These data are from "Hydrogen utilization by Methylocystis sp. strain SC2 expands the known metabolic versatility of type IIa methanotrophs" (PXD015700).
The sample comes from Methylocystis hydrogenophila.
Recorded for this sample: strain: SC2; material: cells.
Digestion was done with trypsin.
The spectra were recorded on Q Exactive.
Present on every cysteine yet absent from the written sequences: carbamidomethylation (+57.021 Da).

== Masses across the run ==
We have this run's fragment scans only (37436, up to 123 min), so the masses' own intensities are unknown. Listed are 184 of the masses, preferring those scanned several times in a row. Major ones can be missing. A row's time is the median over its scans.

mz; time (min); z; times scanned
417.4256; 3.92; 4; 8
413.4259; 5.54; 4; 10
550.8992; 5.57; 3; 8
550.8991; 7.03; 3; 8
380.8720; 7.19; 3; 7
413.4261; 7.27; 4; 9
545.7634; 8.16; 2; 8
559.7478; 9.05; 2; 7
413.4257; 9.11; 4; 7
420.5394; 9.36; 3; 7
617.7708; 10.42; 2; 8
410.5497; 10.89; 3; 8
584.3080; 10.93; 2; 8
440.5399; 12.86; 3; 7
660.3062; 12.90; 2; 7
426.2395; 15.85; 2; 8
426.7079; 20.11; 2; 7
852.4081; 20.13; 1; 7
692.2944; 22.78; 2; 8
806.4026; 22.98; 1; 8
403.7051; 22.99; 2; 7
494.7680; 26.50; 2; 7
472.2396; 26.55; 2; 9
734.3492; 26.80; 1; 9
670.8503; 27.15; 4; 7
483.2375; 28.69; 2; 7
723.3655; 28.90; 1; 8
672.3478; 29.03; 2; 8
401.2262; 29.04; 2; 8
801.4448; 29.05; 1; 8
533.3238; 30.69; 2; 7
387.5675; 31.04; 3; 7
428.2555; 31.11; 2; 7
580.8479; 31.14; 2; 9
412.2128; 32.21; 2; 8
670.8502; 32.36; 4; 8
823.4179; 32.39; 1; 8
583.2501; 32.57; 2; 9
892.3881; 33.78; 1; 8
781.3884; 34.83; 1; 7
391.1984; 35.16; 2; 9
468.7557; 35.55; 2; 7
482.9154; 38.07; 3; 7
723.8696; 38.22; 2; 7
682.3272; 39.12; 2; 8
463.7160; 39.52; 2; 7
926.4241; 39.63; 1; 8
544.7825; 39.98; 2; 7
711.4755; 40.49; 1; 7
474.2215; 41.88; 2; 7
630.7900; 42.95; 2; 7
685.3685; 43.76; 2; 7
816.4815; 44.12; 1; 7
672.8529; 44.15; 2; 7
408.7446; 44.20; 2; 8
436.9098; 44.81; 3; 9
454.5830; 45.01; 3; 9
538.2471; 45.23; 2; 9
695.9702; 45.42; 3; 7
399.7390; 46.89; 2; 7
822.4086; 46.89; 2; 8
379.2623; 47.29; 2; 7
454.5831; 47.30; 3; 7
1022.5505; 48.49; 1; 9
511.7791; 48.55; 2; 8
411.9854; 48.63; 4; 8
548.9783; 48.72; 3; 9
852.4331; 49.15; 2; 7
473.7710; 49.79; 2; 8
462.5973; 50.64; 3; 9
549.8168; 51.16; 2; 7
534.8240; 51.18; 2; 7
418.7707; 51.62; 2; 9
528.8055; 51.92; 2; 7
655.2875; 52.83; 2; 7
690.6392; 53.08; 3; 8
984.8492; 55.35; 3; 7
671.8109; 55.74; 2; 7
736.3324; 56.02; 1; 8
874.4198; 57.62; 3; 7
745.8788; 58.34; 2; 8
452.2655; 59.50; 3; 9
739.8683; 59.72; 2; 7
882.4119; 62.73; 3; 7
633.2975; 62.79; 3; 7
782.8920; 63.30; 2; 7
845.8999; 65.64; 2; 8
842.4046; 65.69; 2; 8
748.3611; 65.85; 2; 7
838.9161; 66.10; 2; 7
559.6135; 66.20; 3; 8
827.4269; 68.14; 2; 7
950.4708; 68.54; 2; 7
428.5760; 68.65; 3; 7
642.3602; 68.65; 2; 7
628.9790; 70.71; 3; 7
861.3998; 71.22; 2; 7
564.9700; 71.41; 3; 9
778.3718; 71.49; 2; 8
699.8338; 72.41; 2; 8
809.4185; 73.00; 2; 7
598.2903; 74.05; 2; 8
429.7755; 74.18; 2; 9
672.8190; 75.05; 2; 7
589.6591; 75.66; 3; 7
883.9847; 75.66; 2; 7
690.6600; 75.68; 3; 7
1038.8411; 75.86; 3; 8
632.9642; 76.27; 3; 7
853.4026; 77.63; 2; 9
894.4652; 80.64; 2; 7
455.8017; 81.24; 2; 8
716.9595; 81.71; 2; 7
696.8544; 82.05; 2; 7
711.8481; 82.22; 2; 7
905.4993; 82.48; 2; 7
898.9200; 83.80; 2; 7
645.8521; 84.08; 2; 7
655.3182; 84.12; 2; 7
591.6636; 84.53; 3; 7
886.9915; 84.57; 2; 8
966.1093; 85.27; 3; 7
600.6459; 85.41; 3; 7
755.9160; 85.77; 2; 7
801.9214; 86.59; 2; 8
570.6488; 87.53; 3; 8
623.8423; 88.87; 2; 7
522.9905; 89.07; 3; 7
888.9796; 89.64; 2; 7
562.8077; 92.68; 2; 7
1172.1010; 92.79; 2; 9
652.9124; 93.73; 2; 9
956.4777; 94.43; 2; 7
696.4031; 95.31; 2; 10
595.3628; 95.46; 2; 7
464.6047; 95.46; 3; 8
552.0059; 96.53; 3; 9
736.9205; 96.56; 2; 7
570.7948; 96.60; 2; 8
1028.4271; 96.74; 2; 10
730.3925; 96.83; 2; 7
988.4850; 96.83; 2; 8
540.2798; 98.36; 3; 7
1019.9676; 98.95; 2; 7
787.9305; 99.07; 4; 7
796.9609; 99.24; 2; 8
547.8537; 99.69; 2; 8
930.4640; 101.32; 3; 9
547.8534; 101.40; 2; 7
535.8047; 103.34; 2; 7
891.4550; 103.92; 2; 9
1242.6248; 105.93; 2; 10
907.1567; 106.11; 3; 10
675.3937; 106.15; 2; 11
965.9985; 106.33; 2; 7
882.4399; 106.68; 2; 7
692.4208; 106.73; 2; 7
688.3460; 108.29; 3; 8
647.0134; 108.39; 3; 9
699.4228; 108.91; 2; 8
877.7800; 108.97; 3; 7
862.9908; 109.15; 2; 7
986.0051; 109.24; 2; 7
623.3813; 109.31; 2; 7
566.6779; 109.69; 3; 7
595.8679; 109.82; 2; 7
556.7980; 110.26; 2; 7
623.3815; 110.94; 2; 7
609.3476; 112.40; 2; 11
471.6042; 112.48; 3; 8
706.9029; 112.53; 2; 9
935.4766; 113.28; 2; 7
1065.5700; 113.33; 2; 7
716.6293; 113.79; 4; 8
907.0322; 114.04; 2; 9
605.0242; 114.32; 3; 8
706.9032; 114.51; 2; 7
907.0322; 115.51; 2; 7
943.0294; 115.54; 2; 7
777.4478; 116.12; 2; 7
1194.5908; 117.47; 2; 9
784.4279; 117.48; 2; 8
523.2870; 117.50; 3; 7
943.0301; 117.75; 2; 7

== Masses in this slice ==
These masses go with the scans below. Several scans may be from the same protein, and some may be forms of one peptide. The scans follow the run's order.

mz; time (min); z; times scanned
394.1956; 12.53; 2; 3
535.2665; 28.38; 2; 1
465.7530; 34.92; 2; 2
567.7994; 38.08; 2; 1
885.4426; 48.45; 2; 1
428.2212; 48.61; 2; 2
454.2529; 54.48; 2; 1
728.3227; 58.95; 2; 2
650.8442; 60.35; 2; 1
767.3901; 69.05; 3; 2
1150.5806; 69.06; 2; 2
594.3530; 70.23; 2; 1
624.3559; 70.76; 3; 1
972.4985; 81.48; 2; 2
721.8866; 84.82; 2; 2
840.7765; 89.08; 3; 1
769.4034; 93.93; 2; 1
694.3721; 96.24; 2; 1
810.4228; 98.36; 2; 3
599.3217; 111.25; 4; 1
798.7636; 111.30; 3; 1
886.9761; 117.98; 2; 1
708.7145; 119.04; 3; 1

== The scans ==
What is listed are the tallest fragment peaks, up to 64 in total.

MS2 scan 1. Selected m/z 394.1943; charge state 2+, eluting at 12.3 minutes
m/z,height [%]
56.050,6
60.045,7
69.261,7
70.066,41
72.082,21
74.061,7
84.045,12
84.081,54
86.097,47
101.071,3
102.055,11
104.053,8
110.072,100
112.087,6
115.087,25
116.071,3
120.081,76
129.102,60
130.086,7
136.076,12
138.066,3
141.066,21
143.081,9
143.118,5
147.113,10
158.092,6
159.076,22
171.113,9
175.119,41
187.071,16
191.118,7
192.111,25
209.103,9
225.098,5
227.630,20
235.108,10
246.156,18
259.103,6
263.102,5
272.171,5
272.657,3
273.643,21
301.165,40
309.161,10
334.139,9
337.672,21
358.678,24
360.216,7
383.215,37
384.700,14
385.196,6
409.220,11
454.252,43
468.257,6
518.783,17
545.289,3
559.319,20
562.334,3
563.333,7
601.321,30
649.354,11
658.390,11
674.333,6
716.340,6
Peptide matches:
1. ADFAHAR, 0.99
From: Pentapeptide repeat-containing protein (F7D13_14755, A0ABX6EN01, Methylocystis rosea)
Interpreted peaks: y1 175.12, y2 246.16, y3 383.22, y4 454.25, y4++ 227.63, y5 601.32, y5++ 301.17, y6++ 358.68, b2 187.07, b3 334.14, y1-NH3 158.09, a2 159.08, int AH 209.10, int DF-CO 235.11, int DF 263.10, imm H 110.07, imm R-NH3 112.09, imm F 120.08

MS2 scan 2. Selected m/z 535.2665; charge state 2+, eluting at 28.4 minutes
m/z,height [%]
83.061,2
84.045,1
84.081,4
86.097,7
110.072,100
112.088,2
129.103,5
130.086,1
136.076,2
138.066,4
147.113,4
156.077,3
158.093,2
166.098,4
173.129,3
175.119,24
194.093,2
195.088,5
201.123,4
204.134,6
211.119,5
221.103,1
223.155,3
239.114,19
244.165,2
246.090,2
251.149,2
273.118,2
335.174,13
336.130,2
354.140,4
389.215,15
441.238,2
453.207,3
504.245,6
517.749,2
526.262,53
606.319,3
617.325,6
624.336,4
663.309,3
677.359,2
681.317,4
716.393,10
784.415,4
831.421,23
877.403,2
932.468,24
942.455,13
Peptide matches:
1. HTDVIDVDR, 0.99
From: 2'-deoxycytidine 5'-triphosphate deaminase (F7D13_01490, A0ABX6EDP8, Methylocystis rosea)
Interpreted peaks: y1 175.12, y3 389.22, y4 504.25, y5 617.33, y6 716.39, y7 831.42, y8 932.47, b2 239.11, b3 354.14, b4 453.21, b6 681.32, y1-NH3 158.09, y2-NH3 273.12, b2-H2O 221.10, b3-H2O 336.13, b6-H2O 663.31, b8-H2O 877.40, a2 211.12, precursor-H2O++ 526.26, imm L/I 86.10, imm H 110.07, imm R-NH3 112.09

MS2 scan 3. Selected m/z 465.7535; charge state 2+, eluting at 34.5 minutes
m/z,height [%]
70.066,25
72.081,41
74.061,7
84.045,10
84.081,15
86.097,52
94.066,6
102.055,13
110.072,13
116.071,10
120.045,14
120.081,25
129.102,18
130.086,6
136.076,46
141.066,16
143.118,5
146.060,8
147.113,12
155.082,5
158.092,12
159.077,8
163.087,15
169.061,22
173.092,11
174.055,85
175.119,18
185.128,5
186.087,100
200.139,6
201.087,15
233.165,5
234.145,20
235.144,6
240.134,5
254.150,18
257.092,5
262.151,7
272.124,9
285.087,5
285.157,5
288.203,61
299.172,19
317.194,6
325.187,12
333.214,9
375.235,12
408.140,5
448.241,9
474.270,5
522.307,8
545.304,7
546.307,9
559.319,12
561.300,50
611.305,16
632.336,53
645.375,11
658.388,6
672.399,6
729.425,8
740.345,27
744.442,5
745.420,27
Peptide matches:
1. ANLASADLR, 0.95
From: Pentapeptide repeat-containing protein (F7D13_14755, A0ABX6EN01, Methylocystis rosea)
Interpreted peaks: y1 175.12, y2 288.20, y4 474.27, y5 561.30, y6 632.34, y7 745.42, b2 186.09, b3 299.17, b2-NH3 169.06, a2 158.09, imm L/I 86.10

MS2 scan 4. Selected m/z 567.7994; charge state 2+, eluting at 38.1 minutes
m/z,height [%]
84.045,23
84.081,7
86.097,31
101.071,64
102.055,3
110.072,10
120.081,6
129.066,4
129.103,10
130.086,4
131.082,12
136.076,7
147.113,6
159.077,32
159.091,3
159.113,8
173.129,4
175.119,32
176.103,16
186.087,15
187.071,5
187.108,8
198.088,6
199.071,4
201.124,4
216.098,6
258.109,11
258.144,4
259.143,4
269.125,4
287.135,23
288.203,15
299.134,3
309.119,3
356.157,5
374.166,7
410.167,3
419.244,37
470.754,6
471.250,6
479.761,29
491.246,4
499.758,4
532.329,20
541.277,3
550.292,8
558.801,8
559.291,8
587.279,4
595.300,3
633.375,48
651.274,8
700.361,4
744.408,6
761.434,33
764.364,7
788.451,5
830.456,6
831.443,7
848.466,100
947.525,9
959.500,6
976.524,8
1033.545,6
Peptide matches: no reliable match

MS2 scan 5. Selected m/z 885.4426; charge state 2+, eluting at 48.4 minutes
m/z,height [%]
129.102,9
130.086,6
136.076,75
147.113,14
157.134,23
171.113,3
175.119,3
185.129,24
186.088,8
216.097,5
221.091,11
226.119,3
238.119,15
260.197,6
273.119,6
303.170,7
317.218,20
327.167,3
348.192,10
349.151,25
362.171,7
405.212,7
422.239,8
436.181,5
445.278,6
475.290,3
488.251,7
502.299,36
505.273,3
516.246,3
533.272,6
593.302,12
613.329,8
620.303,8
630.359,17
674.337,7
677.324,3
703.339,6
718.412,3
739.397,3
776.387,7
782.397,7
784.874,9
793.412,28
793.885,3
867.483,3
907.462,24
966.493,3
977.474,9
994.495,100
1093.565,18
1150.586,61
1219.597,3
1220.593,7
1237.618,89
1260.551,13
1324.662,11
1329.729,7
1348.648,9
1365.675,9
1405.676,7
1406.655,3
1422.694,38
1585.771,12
Peptide matches:
1. ALYGQSGVSNYQGQGLK, 0.99
From: 2'-deoxycytidine 5'-triphosphate deaminase (F7D13_01490, A0ABX6EDP8, Methylocystis rosea)
Interpreted peaks: y1 147.11, y2 260.20, y3 317.22, y4 445.28, y5 502.30, y6 630.36, y7 793.41, y8 907.46, y9 994.50, y10 1093.57, y11 1150.59, y12 1237.62, y13 1365.68, y14 1422.69, y15 1585.77, b2 185.13, b3 348.19, b4 405.21, b5 533.27, b6 620.30, b7 677.32, b8 776.39, b10 977.47, y1-H2O 129.10, y1-NH3 130.09, y6-NH3 613.33, y12-H2O 1219.60, y12-NH3 1220.59, y13-NH3 1348.65, y13-H2O++ 674.34, y14-NH3 1405.68, y14-NH3++ 703.34, y15-NH3++ 784.87, b5-NH3 516.25, a2 157.13, a5 505.27, int GL 171.11, int GQ 186.09, int QS 216.10, int YG 221.09, int GQS 273.12, int YGQ 349.15, int YGQS 436.18, imm Y 136.08

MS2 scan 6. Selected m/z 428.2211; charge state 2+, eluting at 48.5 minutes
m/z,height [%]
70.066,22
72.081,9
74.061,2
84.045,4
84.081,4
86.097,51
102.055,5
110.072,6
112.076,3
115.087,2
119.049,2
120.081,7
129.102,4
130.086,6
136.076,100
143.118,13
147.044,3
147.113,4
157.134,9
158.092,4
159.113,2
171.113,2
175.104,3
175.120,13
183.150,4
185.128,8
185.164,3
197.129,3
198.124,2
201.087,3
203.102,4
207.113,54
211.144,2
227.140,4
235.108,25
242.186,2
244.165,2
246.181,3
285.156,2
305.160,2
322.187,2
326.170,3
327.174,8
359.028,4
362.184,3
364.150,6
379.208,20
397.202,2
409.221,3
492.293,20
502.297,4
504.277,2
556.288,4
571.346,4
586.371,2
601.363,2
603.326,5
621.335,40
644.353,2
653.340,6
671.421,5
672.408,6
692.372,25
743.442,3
Peptide matches:
1. YAELGFR, 0.99
From: 3-oxoacyl-[acyl-carrier-protein] synthase 1 (EHO51_13860, A0A3G8M7Y8, Methylocystis rosea)
Interpreted peaks: y1 175.12, y2 322.19, y3 379.21, y4 492.29, y5 621.34, y6 692.37, b2 235.11, b3 364.15, y1-NH3 158.09, y2-NH3 305.16, y3-NH3 362.18, y5-H2O 603.33, a2 207.11, int LG-CO 143.12, int LG 171.11, int AE 201.09, imm E-H2O 84.05, imm L/I 86.10, imm E 102.06, imm F 120.08, imm Y 136.08

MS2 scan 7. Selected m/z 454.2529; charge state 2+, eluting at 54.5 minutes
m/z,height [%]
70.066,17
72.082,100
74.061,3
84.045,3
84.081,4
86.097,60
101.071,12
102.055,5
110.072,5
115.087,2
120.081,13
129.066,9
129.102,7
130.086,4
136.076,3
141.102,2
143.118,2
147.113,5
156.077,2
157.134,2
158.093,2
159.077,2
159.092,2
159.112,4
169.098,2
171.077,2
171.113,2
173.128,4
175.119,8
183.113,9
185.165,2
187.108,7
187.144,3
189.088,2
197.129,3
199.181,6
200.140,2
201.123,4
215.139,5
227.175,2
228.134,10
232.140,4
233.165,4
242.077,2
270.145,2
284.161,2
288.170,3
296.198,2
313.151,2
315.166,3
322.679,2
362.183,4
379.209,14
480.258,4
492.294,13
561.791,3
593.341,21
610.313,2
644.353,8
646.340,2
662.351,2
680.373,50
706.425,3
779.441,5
Peptide matches: unknown

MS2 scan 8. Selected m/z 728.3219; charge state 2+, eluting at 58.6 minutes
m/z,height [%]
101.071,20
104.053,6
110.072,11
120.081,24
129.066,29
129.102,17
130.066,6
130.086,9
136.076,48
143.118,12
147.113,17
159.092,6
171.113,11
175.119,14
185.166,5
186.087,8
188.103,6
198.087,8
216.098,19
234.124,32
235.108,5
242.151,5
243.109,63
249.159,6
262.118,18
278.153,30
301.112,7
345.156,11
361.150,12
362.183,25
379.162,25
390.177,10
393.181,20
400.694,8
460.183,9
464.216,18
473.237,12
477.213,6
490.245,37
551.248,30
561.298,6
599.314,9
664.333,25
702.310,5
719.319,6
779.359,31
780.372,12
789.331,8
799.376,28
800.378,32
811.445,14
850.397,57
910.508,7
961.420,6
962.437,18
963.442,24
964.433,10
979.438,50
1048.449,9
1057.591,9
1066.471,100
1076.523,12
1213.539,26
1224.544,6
Peptide matches:
1. GANFSEADLSADMK, 0.99
From: Pentapeptide repeat-containing protein (F7D13_14755, A0ABX6EN01, Methylocystis rosea)
Interpreted peaks: y1 147.11, y2 278.15, y3 393.18, y4 464.22, y5 551.25, y6 664.33, y7 779.36, y8 850.40, y9 979.44, y10 1066.47, y11 1213.54, b2 129.07, b3 243.11, b4 390.18, b5 477.21, y1-H2O 129.10, y1-NH3 130.09, y9-H2O 961.42, b5-NH3 460.18, a2 101.07, a4 362.18, precursor-H2O++ 719.32, int AN 186.09, int NF-CO 234.12, int FS 235.11, int NF 262.12, imm M 104.05, imm F 120.08
Probable co-eluting peptide: NTYIYPPDPSMR (2+), giving y1 175.12, b2 216.10, b3 379.16, y4 490.25, y7 799.38, y8 962.44

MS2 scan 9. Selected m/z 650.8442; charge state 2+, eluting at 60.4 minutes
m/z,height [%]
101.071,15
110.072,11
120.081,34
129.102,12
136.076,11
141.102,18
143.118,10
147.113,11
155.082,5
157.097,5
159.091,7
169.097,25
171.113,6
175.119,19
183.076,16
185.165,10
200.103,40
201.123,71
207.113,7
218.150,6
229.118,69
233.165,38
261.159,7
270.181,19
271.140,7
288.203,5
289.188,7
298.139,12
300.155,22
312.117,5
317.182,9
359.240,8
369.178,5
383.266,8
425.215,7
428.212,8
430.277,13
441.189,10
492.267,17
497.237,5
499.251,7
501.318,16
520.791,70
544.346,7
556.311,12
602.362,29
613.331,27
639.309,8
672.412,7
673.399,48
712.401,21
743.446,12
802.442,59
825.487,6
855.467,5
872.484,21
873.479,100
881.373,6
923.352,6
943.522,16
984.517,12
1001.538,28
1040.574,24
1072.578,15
Peptide matches: unassigned

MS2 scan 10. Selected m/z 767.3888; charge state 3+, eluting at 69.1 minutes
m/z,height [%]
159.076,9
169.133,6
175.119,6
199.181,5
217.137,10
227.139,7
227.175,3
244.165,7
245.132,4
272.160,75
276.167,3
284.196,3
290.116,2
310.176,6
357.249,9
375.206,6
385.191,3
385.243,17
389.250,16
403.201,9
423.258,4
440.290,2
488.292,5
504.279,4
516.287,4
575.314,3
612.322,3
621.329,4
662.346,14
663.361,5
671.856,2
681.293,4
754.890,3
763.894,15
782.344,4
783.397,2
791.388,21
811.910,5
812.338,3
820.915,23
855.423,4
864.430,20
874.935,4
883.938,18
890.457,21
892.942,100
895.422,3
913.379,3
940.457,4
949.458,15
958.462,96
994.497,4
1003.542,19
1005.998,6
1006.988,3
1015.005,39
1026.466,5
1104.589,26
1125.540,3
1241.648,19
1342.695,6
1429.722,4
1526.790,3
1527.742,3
Peptide matches:
1. TGIIMGSGGPSTHTLVESADITR, 0.99
From: 3-oxoacyl-[acyl-carrier-protein] synthase 1 (EHO51_13860, A0A3G8M7Y8, Methylocystis rosea)
Interpreted peaks: y1 175.12, y2 276.17, y3 389.25, y4 504.28, y5 575.31, y6 662.35, y7 791.39, y8 890.46, y9 1003.54, y10 1104.59, y11 1241.65, y11++ 621.33, y12 1342.70, y12++ 671.86, y13 1429.72, y14 1526.79, y14++ 763.89, y16++ 820.92, y17++ 864.43, y18++ 892.94, y20++ 1015.01, b2 159.08, b3 272.16, b4 385.24, b5 516.29, b11 958.46, y11-H2O++ 612.32, y14-H2O++ 754.89, y15-H2O++ 783.40, y16-H2O++ 811.91, y17-H2O++ 855.42, y18-H2O++ 883.94, y19-H2O++ 949.46, y20-H2O++ 1006.00, b11-H2O 940.46, a3 244.17, a4 357.25, a5 488.29, int II-CO 199.18, int IM-CO 217.14, int II 227.18, int IM 245.13, int GII 284.20

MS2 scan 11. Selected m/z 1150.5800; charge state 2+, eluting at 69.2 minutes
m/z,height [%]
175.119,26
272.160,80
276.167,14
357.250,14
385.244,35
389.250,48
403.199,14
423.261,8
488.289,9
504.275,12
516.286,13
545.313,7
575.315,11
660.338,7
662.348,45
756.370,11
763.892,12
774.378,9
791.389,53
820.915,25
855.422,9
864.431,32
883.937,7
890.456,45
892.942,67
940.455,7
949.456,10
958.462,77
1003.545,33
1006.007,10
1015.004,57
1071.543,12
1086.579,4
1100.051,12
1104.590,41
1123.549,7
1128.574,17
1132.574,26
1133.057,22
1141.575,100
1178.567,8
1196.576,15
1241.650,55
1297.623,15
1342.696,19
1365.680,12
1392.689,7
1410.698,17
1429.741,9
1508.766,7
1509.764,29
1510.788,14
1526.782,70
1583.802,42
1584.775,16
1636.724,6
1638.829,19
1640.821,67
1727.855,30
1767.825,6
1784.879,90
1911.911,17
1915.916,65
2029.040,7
Same neutral mass as scan 10, at another charge and at about the same time. Shared peaks include that scan's y12, y13, y14, y14++, y16++, y17++, y18++ and y20++.
Peptide matches:
1. TGIIMGSGGPSTHTLVESADITR, 0.99
From: 3-oxoacyl-[acyl-carrier-protein] synthase 1 (EHO51_13860, A0A3G8M7Y8, Methylocystis rosea)
Interpreted peaks: y1 175.12, y2 276.17, y3 389.25, y4 504.28, y5 575.32, y6 662.35, y7 791.39, y8 890.46, y9 1003.55, y10 1104.59, y11 1241.65, y12 1342.70, y13 1429.74, y14 1526.78, y14++ 763.89, y15 1583.80, y16 1640.82, y16++ 820.92, y17 1727.86, y17++ 864.43, y18 1784.88, y18++ 892.94, y19 1915.92, y20++ 1015.00, y21++ 1071.54, y22++ 1100.05, b3 272.16, b4 385.24, b5 516.29, b7 660.34, b9 774.38, b11 958.46, b13 1196.58, b14 1297.62, b15 1410.70, b16 1509.76, b17 1638.83, b20 1911.91, y10-H2O 1086.58, y14-H2O 1508.77, y17-H2O++ 855.42, y18-H2O++ 883.94, y19-H2O++ 949.46, y20-H2O++ 1006.01, b9-H2O 756.37, b11-H2O 940.46, b13-H2O 1178.57, b15-H2O 1392.69, a4 357.25, a5 488.29, precursor-H2O++ 1141.58

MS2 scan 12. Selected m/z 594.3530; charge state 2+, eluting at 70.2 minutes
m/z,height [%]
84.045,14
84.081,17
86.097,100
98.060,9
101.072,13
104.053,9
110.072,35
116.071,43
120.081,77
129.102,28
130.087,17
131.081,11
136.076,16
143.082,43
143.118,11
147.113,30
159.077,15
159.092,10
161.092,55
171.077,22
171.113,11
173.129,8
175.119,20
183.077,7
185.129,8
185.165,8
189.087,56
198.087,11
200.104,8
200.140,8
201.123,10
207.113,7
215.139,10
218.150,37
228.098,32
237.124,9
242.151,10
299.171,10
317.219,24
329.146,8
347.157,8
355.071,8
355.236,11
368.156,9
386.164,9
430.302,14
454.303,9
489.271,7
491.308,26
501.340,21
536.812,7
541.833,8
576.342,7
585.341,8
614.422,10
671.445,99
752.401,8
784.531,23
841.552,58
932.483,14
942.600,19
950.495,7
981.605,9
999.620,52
Peptide matches:
1. STGTGLGLALVAK, 0.99
From: histidine kinase (F7D13_00680, A0ABX6EFL6, Methylocystis rosea)
Interpreted peaks: y1 147.11, y2 218.15, y3 317.22, y4 430.30, y5 501.34, y6 614.42, y7 671.45, y8 784.53, y9 841.55, y10 942.60, y11 999.62, b2 189.09, b4 347.16, y1-H2O 129.10, y1-NH3 130.09, y2-H2O 200.14, y2-NH3 201.12, y11-H2O 981.61, y11-H2O++ 491.31, y12-H2O++ 541.83, b2-H2O 171.08, b3-H2O 228.10, b4-H2O 329.15, b5-H2O 386.16, a2 161.09, int TG-CO 131.08, int GL-CO 143.12, int TG 159.08, int GL 171.11, int LA 185.13, int GLA 242.15, int LGLA 355.24, imm K-NH3 84.08, imm L/I 86.10

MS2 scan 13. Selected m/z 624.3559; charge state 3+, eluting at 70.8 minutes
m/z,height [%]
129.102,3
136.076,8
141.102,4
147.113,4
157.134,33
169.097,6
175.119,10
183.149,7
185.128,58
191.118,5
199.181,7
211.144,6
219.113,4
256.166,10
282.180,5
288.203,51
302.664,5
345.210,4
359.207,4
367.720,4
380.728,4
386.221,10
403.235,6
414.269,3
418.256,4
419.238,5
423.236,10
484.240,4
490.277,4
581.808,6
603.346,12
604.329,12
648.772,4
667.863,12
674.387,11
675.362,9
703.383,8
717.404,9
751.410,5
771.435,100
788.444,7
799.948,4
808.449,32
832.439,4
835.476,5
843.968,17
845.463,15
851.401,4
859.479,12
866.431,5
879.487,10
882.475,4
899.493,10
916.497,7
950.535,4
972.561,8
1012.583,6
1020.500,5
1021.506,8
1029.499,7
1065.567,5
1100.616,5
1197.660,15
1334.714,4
Peptide matches:
1. LAAPLAHGQIQPASLDLR, 0.99
From: 2'-deoxycytidine 5'-triphosphate deaminase (F7D13_01490, A0ABX6EDP8, Methylocystis rosea)
Interpreted peaks: y1 175.12, y2 288.20, y5 603.35, y7 771.44, y7++ 386.22, y8 899.49, y9 1012.58, y12 1334.71, y12++ 667.86, y13++ 703.38, y15++ 808.45, y16++ 843.97, y17++ 879.49, b2 185.13, b3 256.17, b9 859.48, b10 972.56, b11 1100.62, y8-NH3 882.48, y14-NH3++ 751.41, a2 157.13, int AP-CO 141.10, int AP 169.10, int PL-CO 183.15, int PL 211.14, int APL 282.18, int PLAH 419.24, int PASLD 484.24

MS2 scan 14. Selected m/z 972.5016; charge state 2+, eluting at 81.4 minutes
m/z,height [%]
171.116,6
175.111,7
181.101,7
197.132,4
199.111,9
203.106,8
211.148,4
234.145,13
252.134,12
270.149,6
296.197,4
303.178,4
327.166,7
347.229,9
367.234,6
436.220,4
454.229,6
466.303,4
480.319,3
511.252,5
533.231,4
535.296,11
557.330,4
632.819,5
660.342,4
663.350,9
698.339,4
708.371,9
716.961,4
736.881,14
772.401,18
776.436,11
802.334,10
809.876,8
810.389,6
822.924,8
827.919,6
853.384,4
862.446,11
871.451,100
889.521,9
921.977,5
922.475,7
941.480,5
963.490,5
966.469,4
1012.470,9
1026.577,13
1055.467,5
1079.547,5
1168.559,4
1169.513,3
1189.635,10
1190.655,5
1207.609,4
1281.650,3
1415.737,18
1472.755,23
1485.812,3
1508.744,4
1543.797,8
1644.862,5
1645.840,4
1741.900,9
Peptide matches: no peptide assigned

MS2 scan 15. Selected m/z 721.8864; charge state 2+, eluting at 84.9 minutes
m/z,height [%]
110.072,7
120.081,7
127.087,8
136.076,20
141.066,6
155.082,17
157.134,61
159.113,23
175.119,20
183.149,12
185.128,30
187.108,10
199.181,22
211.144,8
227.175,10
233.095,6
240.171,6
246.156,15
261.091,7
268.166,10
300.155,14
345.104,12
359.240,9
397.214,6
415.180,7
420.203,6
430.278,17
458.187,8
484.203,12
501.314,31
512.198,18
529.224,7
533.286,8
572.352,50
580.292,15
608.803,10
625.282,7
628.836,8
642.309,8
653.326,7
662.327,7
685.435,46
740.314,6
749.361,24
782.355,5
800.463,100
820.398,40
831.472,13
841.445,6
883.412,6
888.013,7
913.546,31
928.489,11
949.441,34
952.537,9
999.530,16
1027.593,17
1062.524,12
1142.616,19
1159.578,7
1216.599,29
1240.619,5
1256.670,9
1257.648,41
Peptide matches:
1. SVSGLASMLAHEIK, 0.65
2. another sequence or form, 0.35
From: histidine kinase (F7D13_00680, A0ABX6EFL6, Methylocystis rosea), if the peptide is right
Interpreted peaks: y8 928.49, y9 999.53, y12 1256.67, y12++ 628.84, b2 187.11, a2 159.11, imm H 110.07

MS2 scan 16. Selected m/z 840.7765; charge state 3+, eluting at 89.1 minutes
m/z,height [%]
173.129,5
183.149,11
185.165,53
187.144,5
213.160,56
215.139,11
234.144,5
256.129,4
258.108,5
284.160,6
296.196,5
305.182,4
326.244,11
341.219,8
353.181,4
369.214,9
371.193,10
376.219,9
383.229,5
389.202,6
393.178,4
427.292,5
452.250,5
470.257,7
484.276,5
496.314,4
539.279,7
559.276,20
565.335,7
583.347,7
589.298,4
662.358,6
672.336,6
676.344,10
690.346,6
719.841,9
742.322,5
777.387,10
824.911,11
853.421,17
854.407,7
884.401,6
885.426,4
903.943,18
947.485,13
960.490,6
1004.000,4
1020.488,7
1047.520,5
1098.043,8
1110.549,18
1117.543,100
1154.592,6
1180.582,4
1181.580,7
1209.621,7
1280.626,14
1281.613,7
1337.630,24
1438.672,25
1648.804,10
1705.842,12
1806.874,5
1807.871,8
Peptide matches:
1. IVLTSSITGPITGYPGWTHYAASK, 0.99
From: 3-oxoacyl-ACP reductase FabG (fabG, A0ABX6ECU1, Methylocystis rosea)
Interpreted peaks: y2 234.14, y3 305.18, y4 376.22, y5 539.28, y6 676.34, y7 777.39, y7++ 389.20, y9 1020.49, y10 1117.54, y10++ 559.28, y12 1337.63, y13 1438.67, y13++ 719.84, y15 1648.80, y15++ 824.91, y16 1705.84, y16++ 853.42, y17 1806.87, y17++ 903.94, y18++ 960.49, y19++ 1004.00, y20++ 1047.52, y21++ 1098.04, y22++ 1154.59, b2 213.16, b3 326.24, b4 427.29, b5-H2O 496.31, b6-H2O 583.35, a2 185.17, int LT-CO 187.14, int LT 215.14, int TGP 256.13, int ITGP 369.21, int YAAS 393.18, y17 isotope 1807.87

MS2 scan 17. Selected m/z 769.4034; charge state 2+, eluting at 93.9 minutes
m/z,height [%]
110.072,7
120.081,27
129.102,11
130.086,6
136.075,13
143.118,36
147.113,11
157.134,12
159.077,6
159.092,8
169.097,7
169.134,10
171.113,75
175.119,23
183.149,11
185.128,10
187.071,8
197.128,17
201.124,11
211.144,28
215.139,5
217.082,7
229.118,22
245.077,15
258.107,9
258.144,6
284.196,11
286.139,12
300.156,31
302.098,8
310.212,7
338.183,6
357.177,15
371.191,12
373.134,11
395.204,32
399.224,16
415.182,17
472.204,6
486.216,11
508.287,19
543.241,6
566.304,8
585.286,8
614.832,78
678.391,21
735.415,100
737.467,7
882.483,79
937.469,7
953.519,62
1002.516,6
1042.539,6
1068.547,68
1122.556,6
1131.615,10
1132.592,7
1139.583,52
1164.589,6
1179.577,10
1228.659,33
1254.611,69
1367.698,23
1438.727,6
Peptide matches:
1. VALDADAFGGIIGYR, 0.99
From: 2'-deoxycytidine 5'-triphosphate deaminase (F7D13_01490, A0ABX6EDP8, Methylocystis rosea)
Interpreted peaks: y1 175.12, y2 338.18, y3 395.20, y4 508.29, y6 678.39, y7 735.42, y8 882.48, y9 953.52, y10 1068.55, y11 1139.58, y12 1254.61, y13 1367.70, y14 1438.73, b2 171.11, b3 284.20, b4 399.22, b6 585.29, y11-NH3 1122.56, a2 143.12, int AL-CO 157.13, int DA-CO 159.08, int AL 185.13, int DA 187.07, int LD-CO 201.12, int LD 229.12, int ADA 258.11, int ALD 300.16, int DAD 302.10, int ALDA 371.19, int DADA 373.13, int LDAD 415.18, imm F 120.08, imm Y 136.08

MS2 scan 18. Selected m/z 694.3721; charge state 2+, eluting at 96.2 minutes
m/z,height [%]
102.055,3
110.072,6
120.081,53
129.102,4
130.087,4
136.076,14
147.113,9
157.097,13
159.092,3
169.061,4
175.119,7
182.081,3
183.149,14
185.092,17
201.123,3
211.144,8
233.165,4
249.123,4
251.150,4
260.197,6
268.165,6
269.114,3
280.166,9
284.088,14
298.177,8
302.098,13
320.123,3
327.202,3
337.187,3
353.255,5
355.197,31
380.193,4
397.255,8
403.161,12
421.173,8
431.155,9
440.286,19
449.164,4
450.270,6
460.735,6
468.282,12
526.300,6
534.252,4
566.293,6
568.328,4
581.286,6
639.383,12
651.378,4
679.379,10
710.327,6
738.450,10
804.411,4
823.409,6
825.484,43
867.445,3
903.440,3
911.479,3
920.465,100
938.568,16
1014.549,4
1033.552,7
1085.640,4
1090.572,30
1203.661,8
Peptide matches:
1. SPIGLPLEFCVR, 0.99
From: histidine kinase (F7D13_00680, A0ABX6EFL6, Methylocystis rosea)
Interpreted peaks: y1 175.12, y4 581.29, y5 710.33, y6 823.41, y7 920.47, y7++ 460.74, y8 1033.55, y9 1090.57, y10 1203.66, b2 185.09, b3 298.18, b4 355.20, b5 468.28, y7-NH3 903.44, b3-H2O 280.17, b4-H2O 337.19, b5-H2O 450.27, a2 157.10, a4 327.20, a5 440.29, int PI-CO 183.15, int PI 211.14, int PIG 268.17, imm E 102.06, imm F 120.08

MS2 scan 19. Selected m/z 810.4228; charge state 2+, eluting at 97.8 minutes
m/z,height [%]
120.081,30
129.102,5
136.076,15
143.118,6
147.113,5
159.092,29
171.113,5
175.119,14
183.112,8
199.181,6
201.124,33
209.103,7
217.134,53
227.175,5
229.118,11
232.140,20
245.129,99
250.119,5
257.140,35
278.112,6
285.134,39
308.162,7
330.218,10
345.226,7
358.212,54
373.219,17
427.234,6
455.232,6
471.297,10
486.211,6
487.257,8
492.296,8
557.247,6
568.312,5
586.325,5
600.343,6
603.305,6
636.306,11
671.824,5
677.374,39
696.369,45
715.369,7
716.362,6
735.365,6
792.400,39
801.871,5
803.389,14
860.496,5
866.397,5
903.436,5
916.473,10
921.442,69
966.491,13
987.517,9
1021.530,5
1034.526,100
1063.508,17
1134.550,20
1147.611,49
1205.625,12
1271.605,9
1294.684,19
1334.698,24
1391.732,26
Peptide matches:
1. EVPFILEDGQFIGR, 0.99
From: 2'-deoxycytidine 5'-triphosphate deaminase (F7D13_01490, A0ABX6EDP8, Methylocystis rosea)
Interpreted peaks: y1 175.12, y2 232.14, y3 345.23, y4 492.30, y6 677.37, y7 792.40, y8 921.44, y9 1034.53, y10 1147.61, y11 1294.68, y12 1391.73, y12++ 696.37, b2 229.12, b5 586.33, y8-H2O 903.44, b3-H2O 308.16, b4-H2O 455.23, b5-H2O 568.31, a2 201.12, int IG-CO 143.12, int IG 171.11, int IL-CO 199.18, int PF-CO 217.13, int IL 227.18, int PF 245.13, int PFI 358.21, int PFIL 471.30, int PFILE 600.34, int PFILED 715.37, imm F 120.08

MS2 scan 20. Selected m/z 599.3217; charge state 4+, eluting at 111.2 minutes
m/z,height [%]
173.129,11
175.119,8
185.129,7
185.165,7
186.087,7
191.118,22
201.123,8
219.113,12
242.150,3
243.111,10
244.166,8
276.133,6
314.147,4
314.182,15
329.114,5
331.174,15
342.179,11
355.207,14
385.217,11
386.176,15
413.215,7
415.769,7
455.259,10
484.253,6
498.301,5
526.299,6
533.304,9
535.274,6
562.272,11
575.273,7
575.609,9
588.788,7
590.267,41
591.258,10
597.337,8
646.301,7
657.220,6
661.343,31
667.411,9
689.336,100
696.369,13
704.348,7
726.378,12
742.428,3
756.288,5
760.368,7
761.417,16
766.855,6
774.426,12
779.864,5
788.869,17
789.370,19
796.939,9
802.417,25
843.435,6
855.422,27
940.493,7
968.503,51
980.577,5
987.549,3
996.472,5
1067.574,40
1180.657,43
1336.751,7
Peptide matches:
1. NRDGFVIAGGAGVLVLEELEHAK, 0.99
From: 3-oxoacyl-[acyl-carrier-protein] synthase 1 (EHO51_13860, A0A3G8M7Y8, Methylocystis rosea)
Interpreted peaks: y3 355.21, y4 484.25, y5 597.34, y6 726.38, y7 855.42, y8 968.50, y9 1067.57, y10 1180.66, y12 1336.75, y15++ 761.42, y16++ 796.94, b3 386.18, b5 590.27, b6 689.34, b7 802.42, y2-NH3 201.12, a5 562.27, a6 661.34, a7 774.43, int IA 185.13, int AGG 186.09, int IAG 242.15

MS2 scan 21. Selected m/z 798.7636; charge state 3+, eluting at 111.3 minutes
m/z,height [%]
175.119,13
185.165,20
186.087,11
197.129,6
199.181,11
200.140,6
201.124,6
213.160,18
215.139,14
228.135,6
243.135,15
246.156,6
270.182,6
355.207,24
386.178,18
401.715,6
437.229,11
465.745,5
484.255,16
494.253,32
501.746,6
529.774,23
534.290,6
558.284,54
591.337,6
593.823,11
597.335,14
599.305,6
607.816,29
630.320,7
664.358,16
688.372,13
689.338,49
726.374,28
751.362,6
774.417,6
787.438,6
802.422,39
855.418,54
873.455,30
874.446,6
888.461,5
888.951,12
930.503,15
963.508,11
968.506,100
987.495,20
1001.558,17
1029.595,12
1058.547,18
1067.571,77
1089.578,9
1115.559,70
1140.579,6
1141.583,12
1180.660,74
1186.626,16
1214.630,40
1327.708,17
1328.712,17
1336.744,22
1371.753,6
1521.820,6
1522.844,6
Same neutral mass as scan 20, at another charge and at about the same time. The peaks in common include scan 20's y4, y5, y6, y7, y8, y9, y10 and y12.
Peptide matches:
1. NRDGFVIAGGAGVLVLEELEHAK, 0.99
From: 3-oxoacyl-[acyl-carrier-protein] synthase 1 (EHO51_13860, A0A3G8M7Y8, Methylocystis rosea)
Interpreted peaks: y3 355.21, y4 484.26, y5 597.34, y6 726.37, y7 855.42, y8 968.51, y9 1067.57, y9++ 534.29, y10 1180.66, y12 1336.74, y15 1521.82, b3 386.18, b6 689.34, b7 802.42, b7++ 401.72, b8 873.46, b8++ 437.23, b9++ 465.75, b10 987.50, b10++ 494.25, b11 1058.55, b11++ 529.77, b12 1115.56, b12++ 558.28, b13 1214.63, b13++ 607.82, b14 1327.71, b14++ 664.36, y2-H2O 200.14, y2-NH3 201.12, b13-NH3++ 599.31, b16-NH3 1522.84, a13 1186.63, int VI-CO 185.17, int AGG 186.09, int VI 213.16, int LE-CO 215.14, int AGV 228.14, int LE 243.14, int GVL 270.18, b14 isotope 1328.71

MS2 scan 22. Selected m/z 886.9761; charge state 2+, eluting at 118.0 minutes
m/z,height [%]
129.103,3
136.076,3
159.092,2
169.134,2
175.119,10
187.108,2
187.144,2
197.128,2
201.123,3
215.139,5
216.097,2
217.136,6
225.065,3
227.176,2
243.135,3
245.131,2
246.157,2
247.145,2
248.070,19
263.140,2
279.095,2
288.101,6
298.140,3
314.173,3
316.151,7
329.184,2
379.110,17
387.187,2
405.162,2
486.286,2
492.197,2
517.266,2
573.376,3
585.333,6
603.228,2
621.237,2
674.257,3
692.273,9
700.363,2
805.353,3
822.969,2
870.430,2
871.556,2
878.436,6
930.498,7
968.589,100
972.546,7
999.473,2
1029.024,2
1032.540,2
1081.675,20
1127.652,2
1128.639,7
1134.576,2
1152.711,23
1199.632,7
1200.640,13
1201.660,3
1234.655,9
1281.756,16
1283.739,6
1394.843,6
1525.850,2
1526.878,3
Peptide matches: none found

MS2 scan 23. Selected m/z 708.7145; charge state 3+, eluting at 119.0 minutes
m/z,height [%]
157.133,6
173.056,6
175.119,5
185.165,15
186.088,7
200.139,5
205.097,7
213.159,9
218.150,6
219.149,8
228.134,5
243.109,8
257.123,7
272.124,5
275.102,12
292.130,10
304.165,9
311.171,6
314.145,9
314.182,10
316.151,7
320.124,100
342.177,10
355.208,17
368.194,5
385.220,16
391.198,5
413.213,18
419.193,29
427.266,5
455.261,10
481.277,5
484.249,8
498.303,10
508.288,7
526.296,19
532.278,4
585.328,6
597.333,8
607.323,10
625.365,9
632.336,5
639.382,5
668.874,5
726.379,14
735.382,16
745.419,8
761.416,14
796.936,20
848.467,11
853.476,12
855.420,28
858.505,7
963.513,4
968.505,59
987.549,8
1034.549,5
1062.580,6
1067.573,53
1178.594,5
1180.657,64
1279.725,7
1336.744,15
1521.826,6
Against scan 20, the neutral mass is about 270.14 Da lighter. The peaks in common include that scan's y6, y7, y8, y9, y10, y12, y15++ and y16++. Shifted by that mass: that scan's b5 to 320.12 (b3 here), b6 to 419.19 (b4 here), b7 to 532.28 (b5 here).
Peptide matches:
1. DGFVIAGGAGVLVLEELEHAK, 0.99
From: 3-oxoacyl-[acyl-carrier-protein] synthase 1 (EHO51_13860, A0A3G8M7Y8, Methylocystis rosea)
Interpreted peaks: y2 218.15, y3 355.21, y4 484.25, y5 597.33, y6 726.38, y7 855.42, y8 968.51, y9 1067.57, y10 1180.66, y11 1279.73, y12 1336.74, y12++ 668.87, y15 1521.83, y15++ 761.42, y16++ 796.94, y17++ 853.48, b2 173.06, b3 320.12, b4 419.19, b5 532.28, y2-H2O 200.14, a3 292.13, a4 391.20, int VI-CO 185.17, int AGG 186.09, int GF 205.10, int VI 213.16, int AGV 228.13, int GGAG 243.11, int AGGA 257.12, int GFV 304.17
Probable co-eluting peptide: SDLLEIISQLER (2+), giving y1 175.12, b3 316.15, y5 632.34, y6 745.42, y7 858.51, y8 987.55

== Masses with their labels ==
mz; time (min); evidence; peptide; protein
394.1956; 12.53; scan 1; ADFAHAR; Pentapeptide repeat-containing protein (A0ABX6EN01)
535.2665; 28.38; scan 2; HTDVIDVDR; 2'-deoxycytidine 5'-triphosphate deaminase (A0ABX6EDP8)
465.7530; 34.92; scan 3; ANLASADLR; Pentapeptide repeat-containing protein (A0ABX6EN01)
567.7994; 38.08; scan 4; unassigned; -
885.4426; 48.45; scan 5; ALYGQSGVSNYQGQGLK; 2'-deoxycytidine 5'-triphosphate deaminase (A0ABX6EDP8)
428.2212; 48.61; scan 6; YAELGFR; 3-oxoacyl-[acyl-carrier-protein] synthase 1 (A0A3G8M7Y8)
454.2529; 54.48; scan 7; unassigned; -
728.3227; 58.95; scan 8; GANFSEADLSADMK; Pentapeptide repeat-containing protein (A0ABX6EN01)
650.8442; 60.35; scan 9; unassigned; -
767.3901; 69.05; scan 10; TGIIMGSGGPSTHTLVESADITR; 3-oxoacyl-[acyl-carrier-protein] synthase 1 (A0A3G8M7Y8)
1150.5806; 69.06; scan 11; TGIIMGSGGPSTHTLVESADITR; 3-oxoacyl-[acyl-carrier-protein] synthase 1 (A0A3G8M7Y8)
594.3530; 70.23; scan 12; STGTGLGLALVAK; histidine kinase (A0ABX6EFL6)
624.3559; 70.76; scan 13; LAAPLAHGQIQPASLDLR; 2'-deoxycytidine 5'-triphosphate deaminase (A0ABX6EDP8)
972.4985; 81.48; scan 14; unassigned; -
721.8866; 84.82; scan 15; SVSGLASMLAHEIK (uncertain); histidine kinase (A0ABX6EFL6), if the peptide is right
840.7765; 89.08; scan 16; IVLTSSITGPITGYPGWTHYAASK; fabG
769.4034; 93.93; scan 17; VALDADAFGGIIGYR; 2'-deoxycytidine 5'-triphosphate deaminase (A0ABX6EDP8)
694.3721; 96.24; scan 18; SPIGLPLEFCVR; histidine kinase (A0ABX6EFL6)
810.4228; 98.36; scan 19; EVPFILEDGQFIGR; 2'-deoxycytidine 5'-triphosphate deaminase (A0ABX6EDP8)
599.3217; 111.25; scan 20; NRDGFVIAGGAGVLVLEELEHAK; 3-oxoacyl-[acyl-carrier-protein] synthase 1 (A0A3G8M7Y8)
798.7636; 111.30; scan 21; NRDGFVIAGGAGVLVLEELEHAK; 3-oxoacyl-[acyl-carrier-protein] synthase 1 (A0A3G8M7Y8)
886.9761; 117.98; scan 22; unassigned; -
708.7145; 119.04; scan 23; DGFVIAGGAGVLVLEELEHAK; 3-oxoacyl-[acyl-carrier-protein] synthase 1 (A0A3G8M7Y8)

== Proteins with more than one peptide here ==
- Scans 1, 3 and 8: 3 peptides of Pentapeptide repeat-containing protein (F7D13_14755, A0ABX6EN01, Methylocystis rosea). These scans cover residues 132-138, 150-163 and 187-195 of its 259 residues.
- Scans 2, 5, 13, 17 and 19: 5 peptides of 2'-deoxycytidine 5'-triphosphate deaminase (F7D13_01490, A0ABX6EDP8, Methylocystis rosea). These scans cover residues 40-57, 218-232, 236-244, 332-345 and 357-373 of its 381 residues.
- Scans 6, 10, 11, 20, 21 and 23: 4 peptides of 3-oxoacyl-[acyl-carrier-protein] synthase 1 (EHO51_13860, A0A3G8M7Y8, Methylocystis rosea). These scans cover residues 39-45, 98-120 and 223-245 of its 407 residues.
- Scans 12 and 18: 2 peptides of histidine kinase (F7D13_00680, A0ABX6EFL6, Methylocystis rosea). These scans cover residues 304-315 and 338-350 of its 390 residues. Scan 15 may belong here too.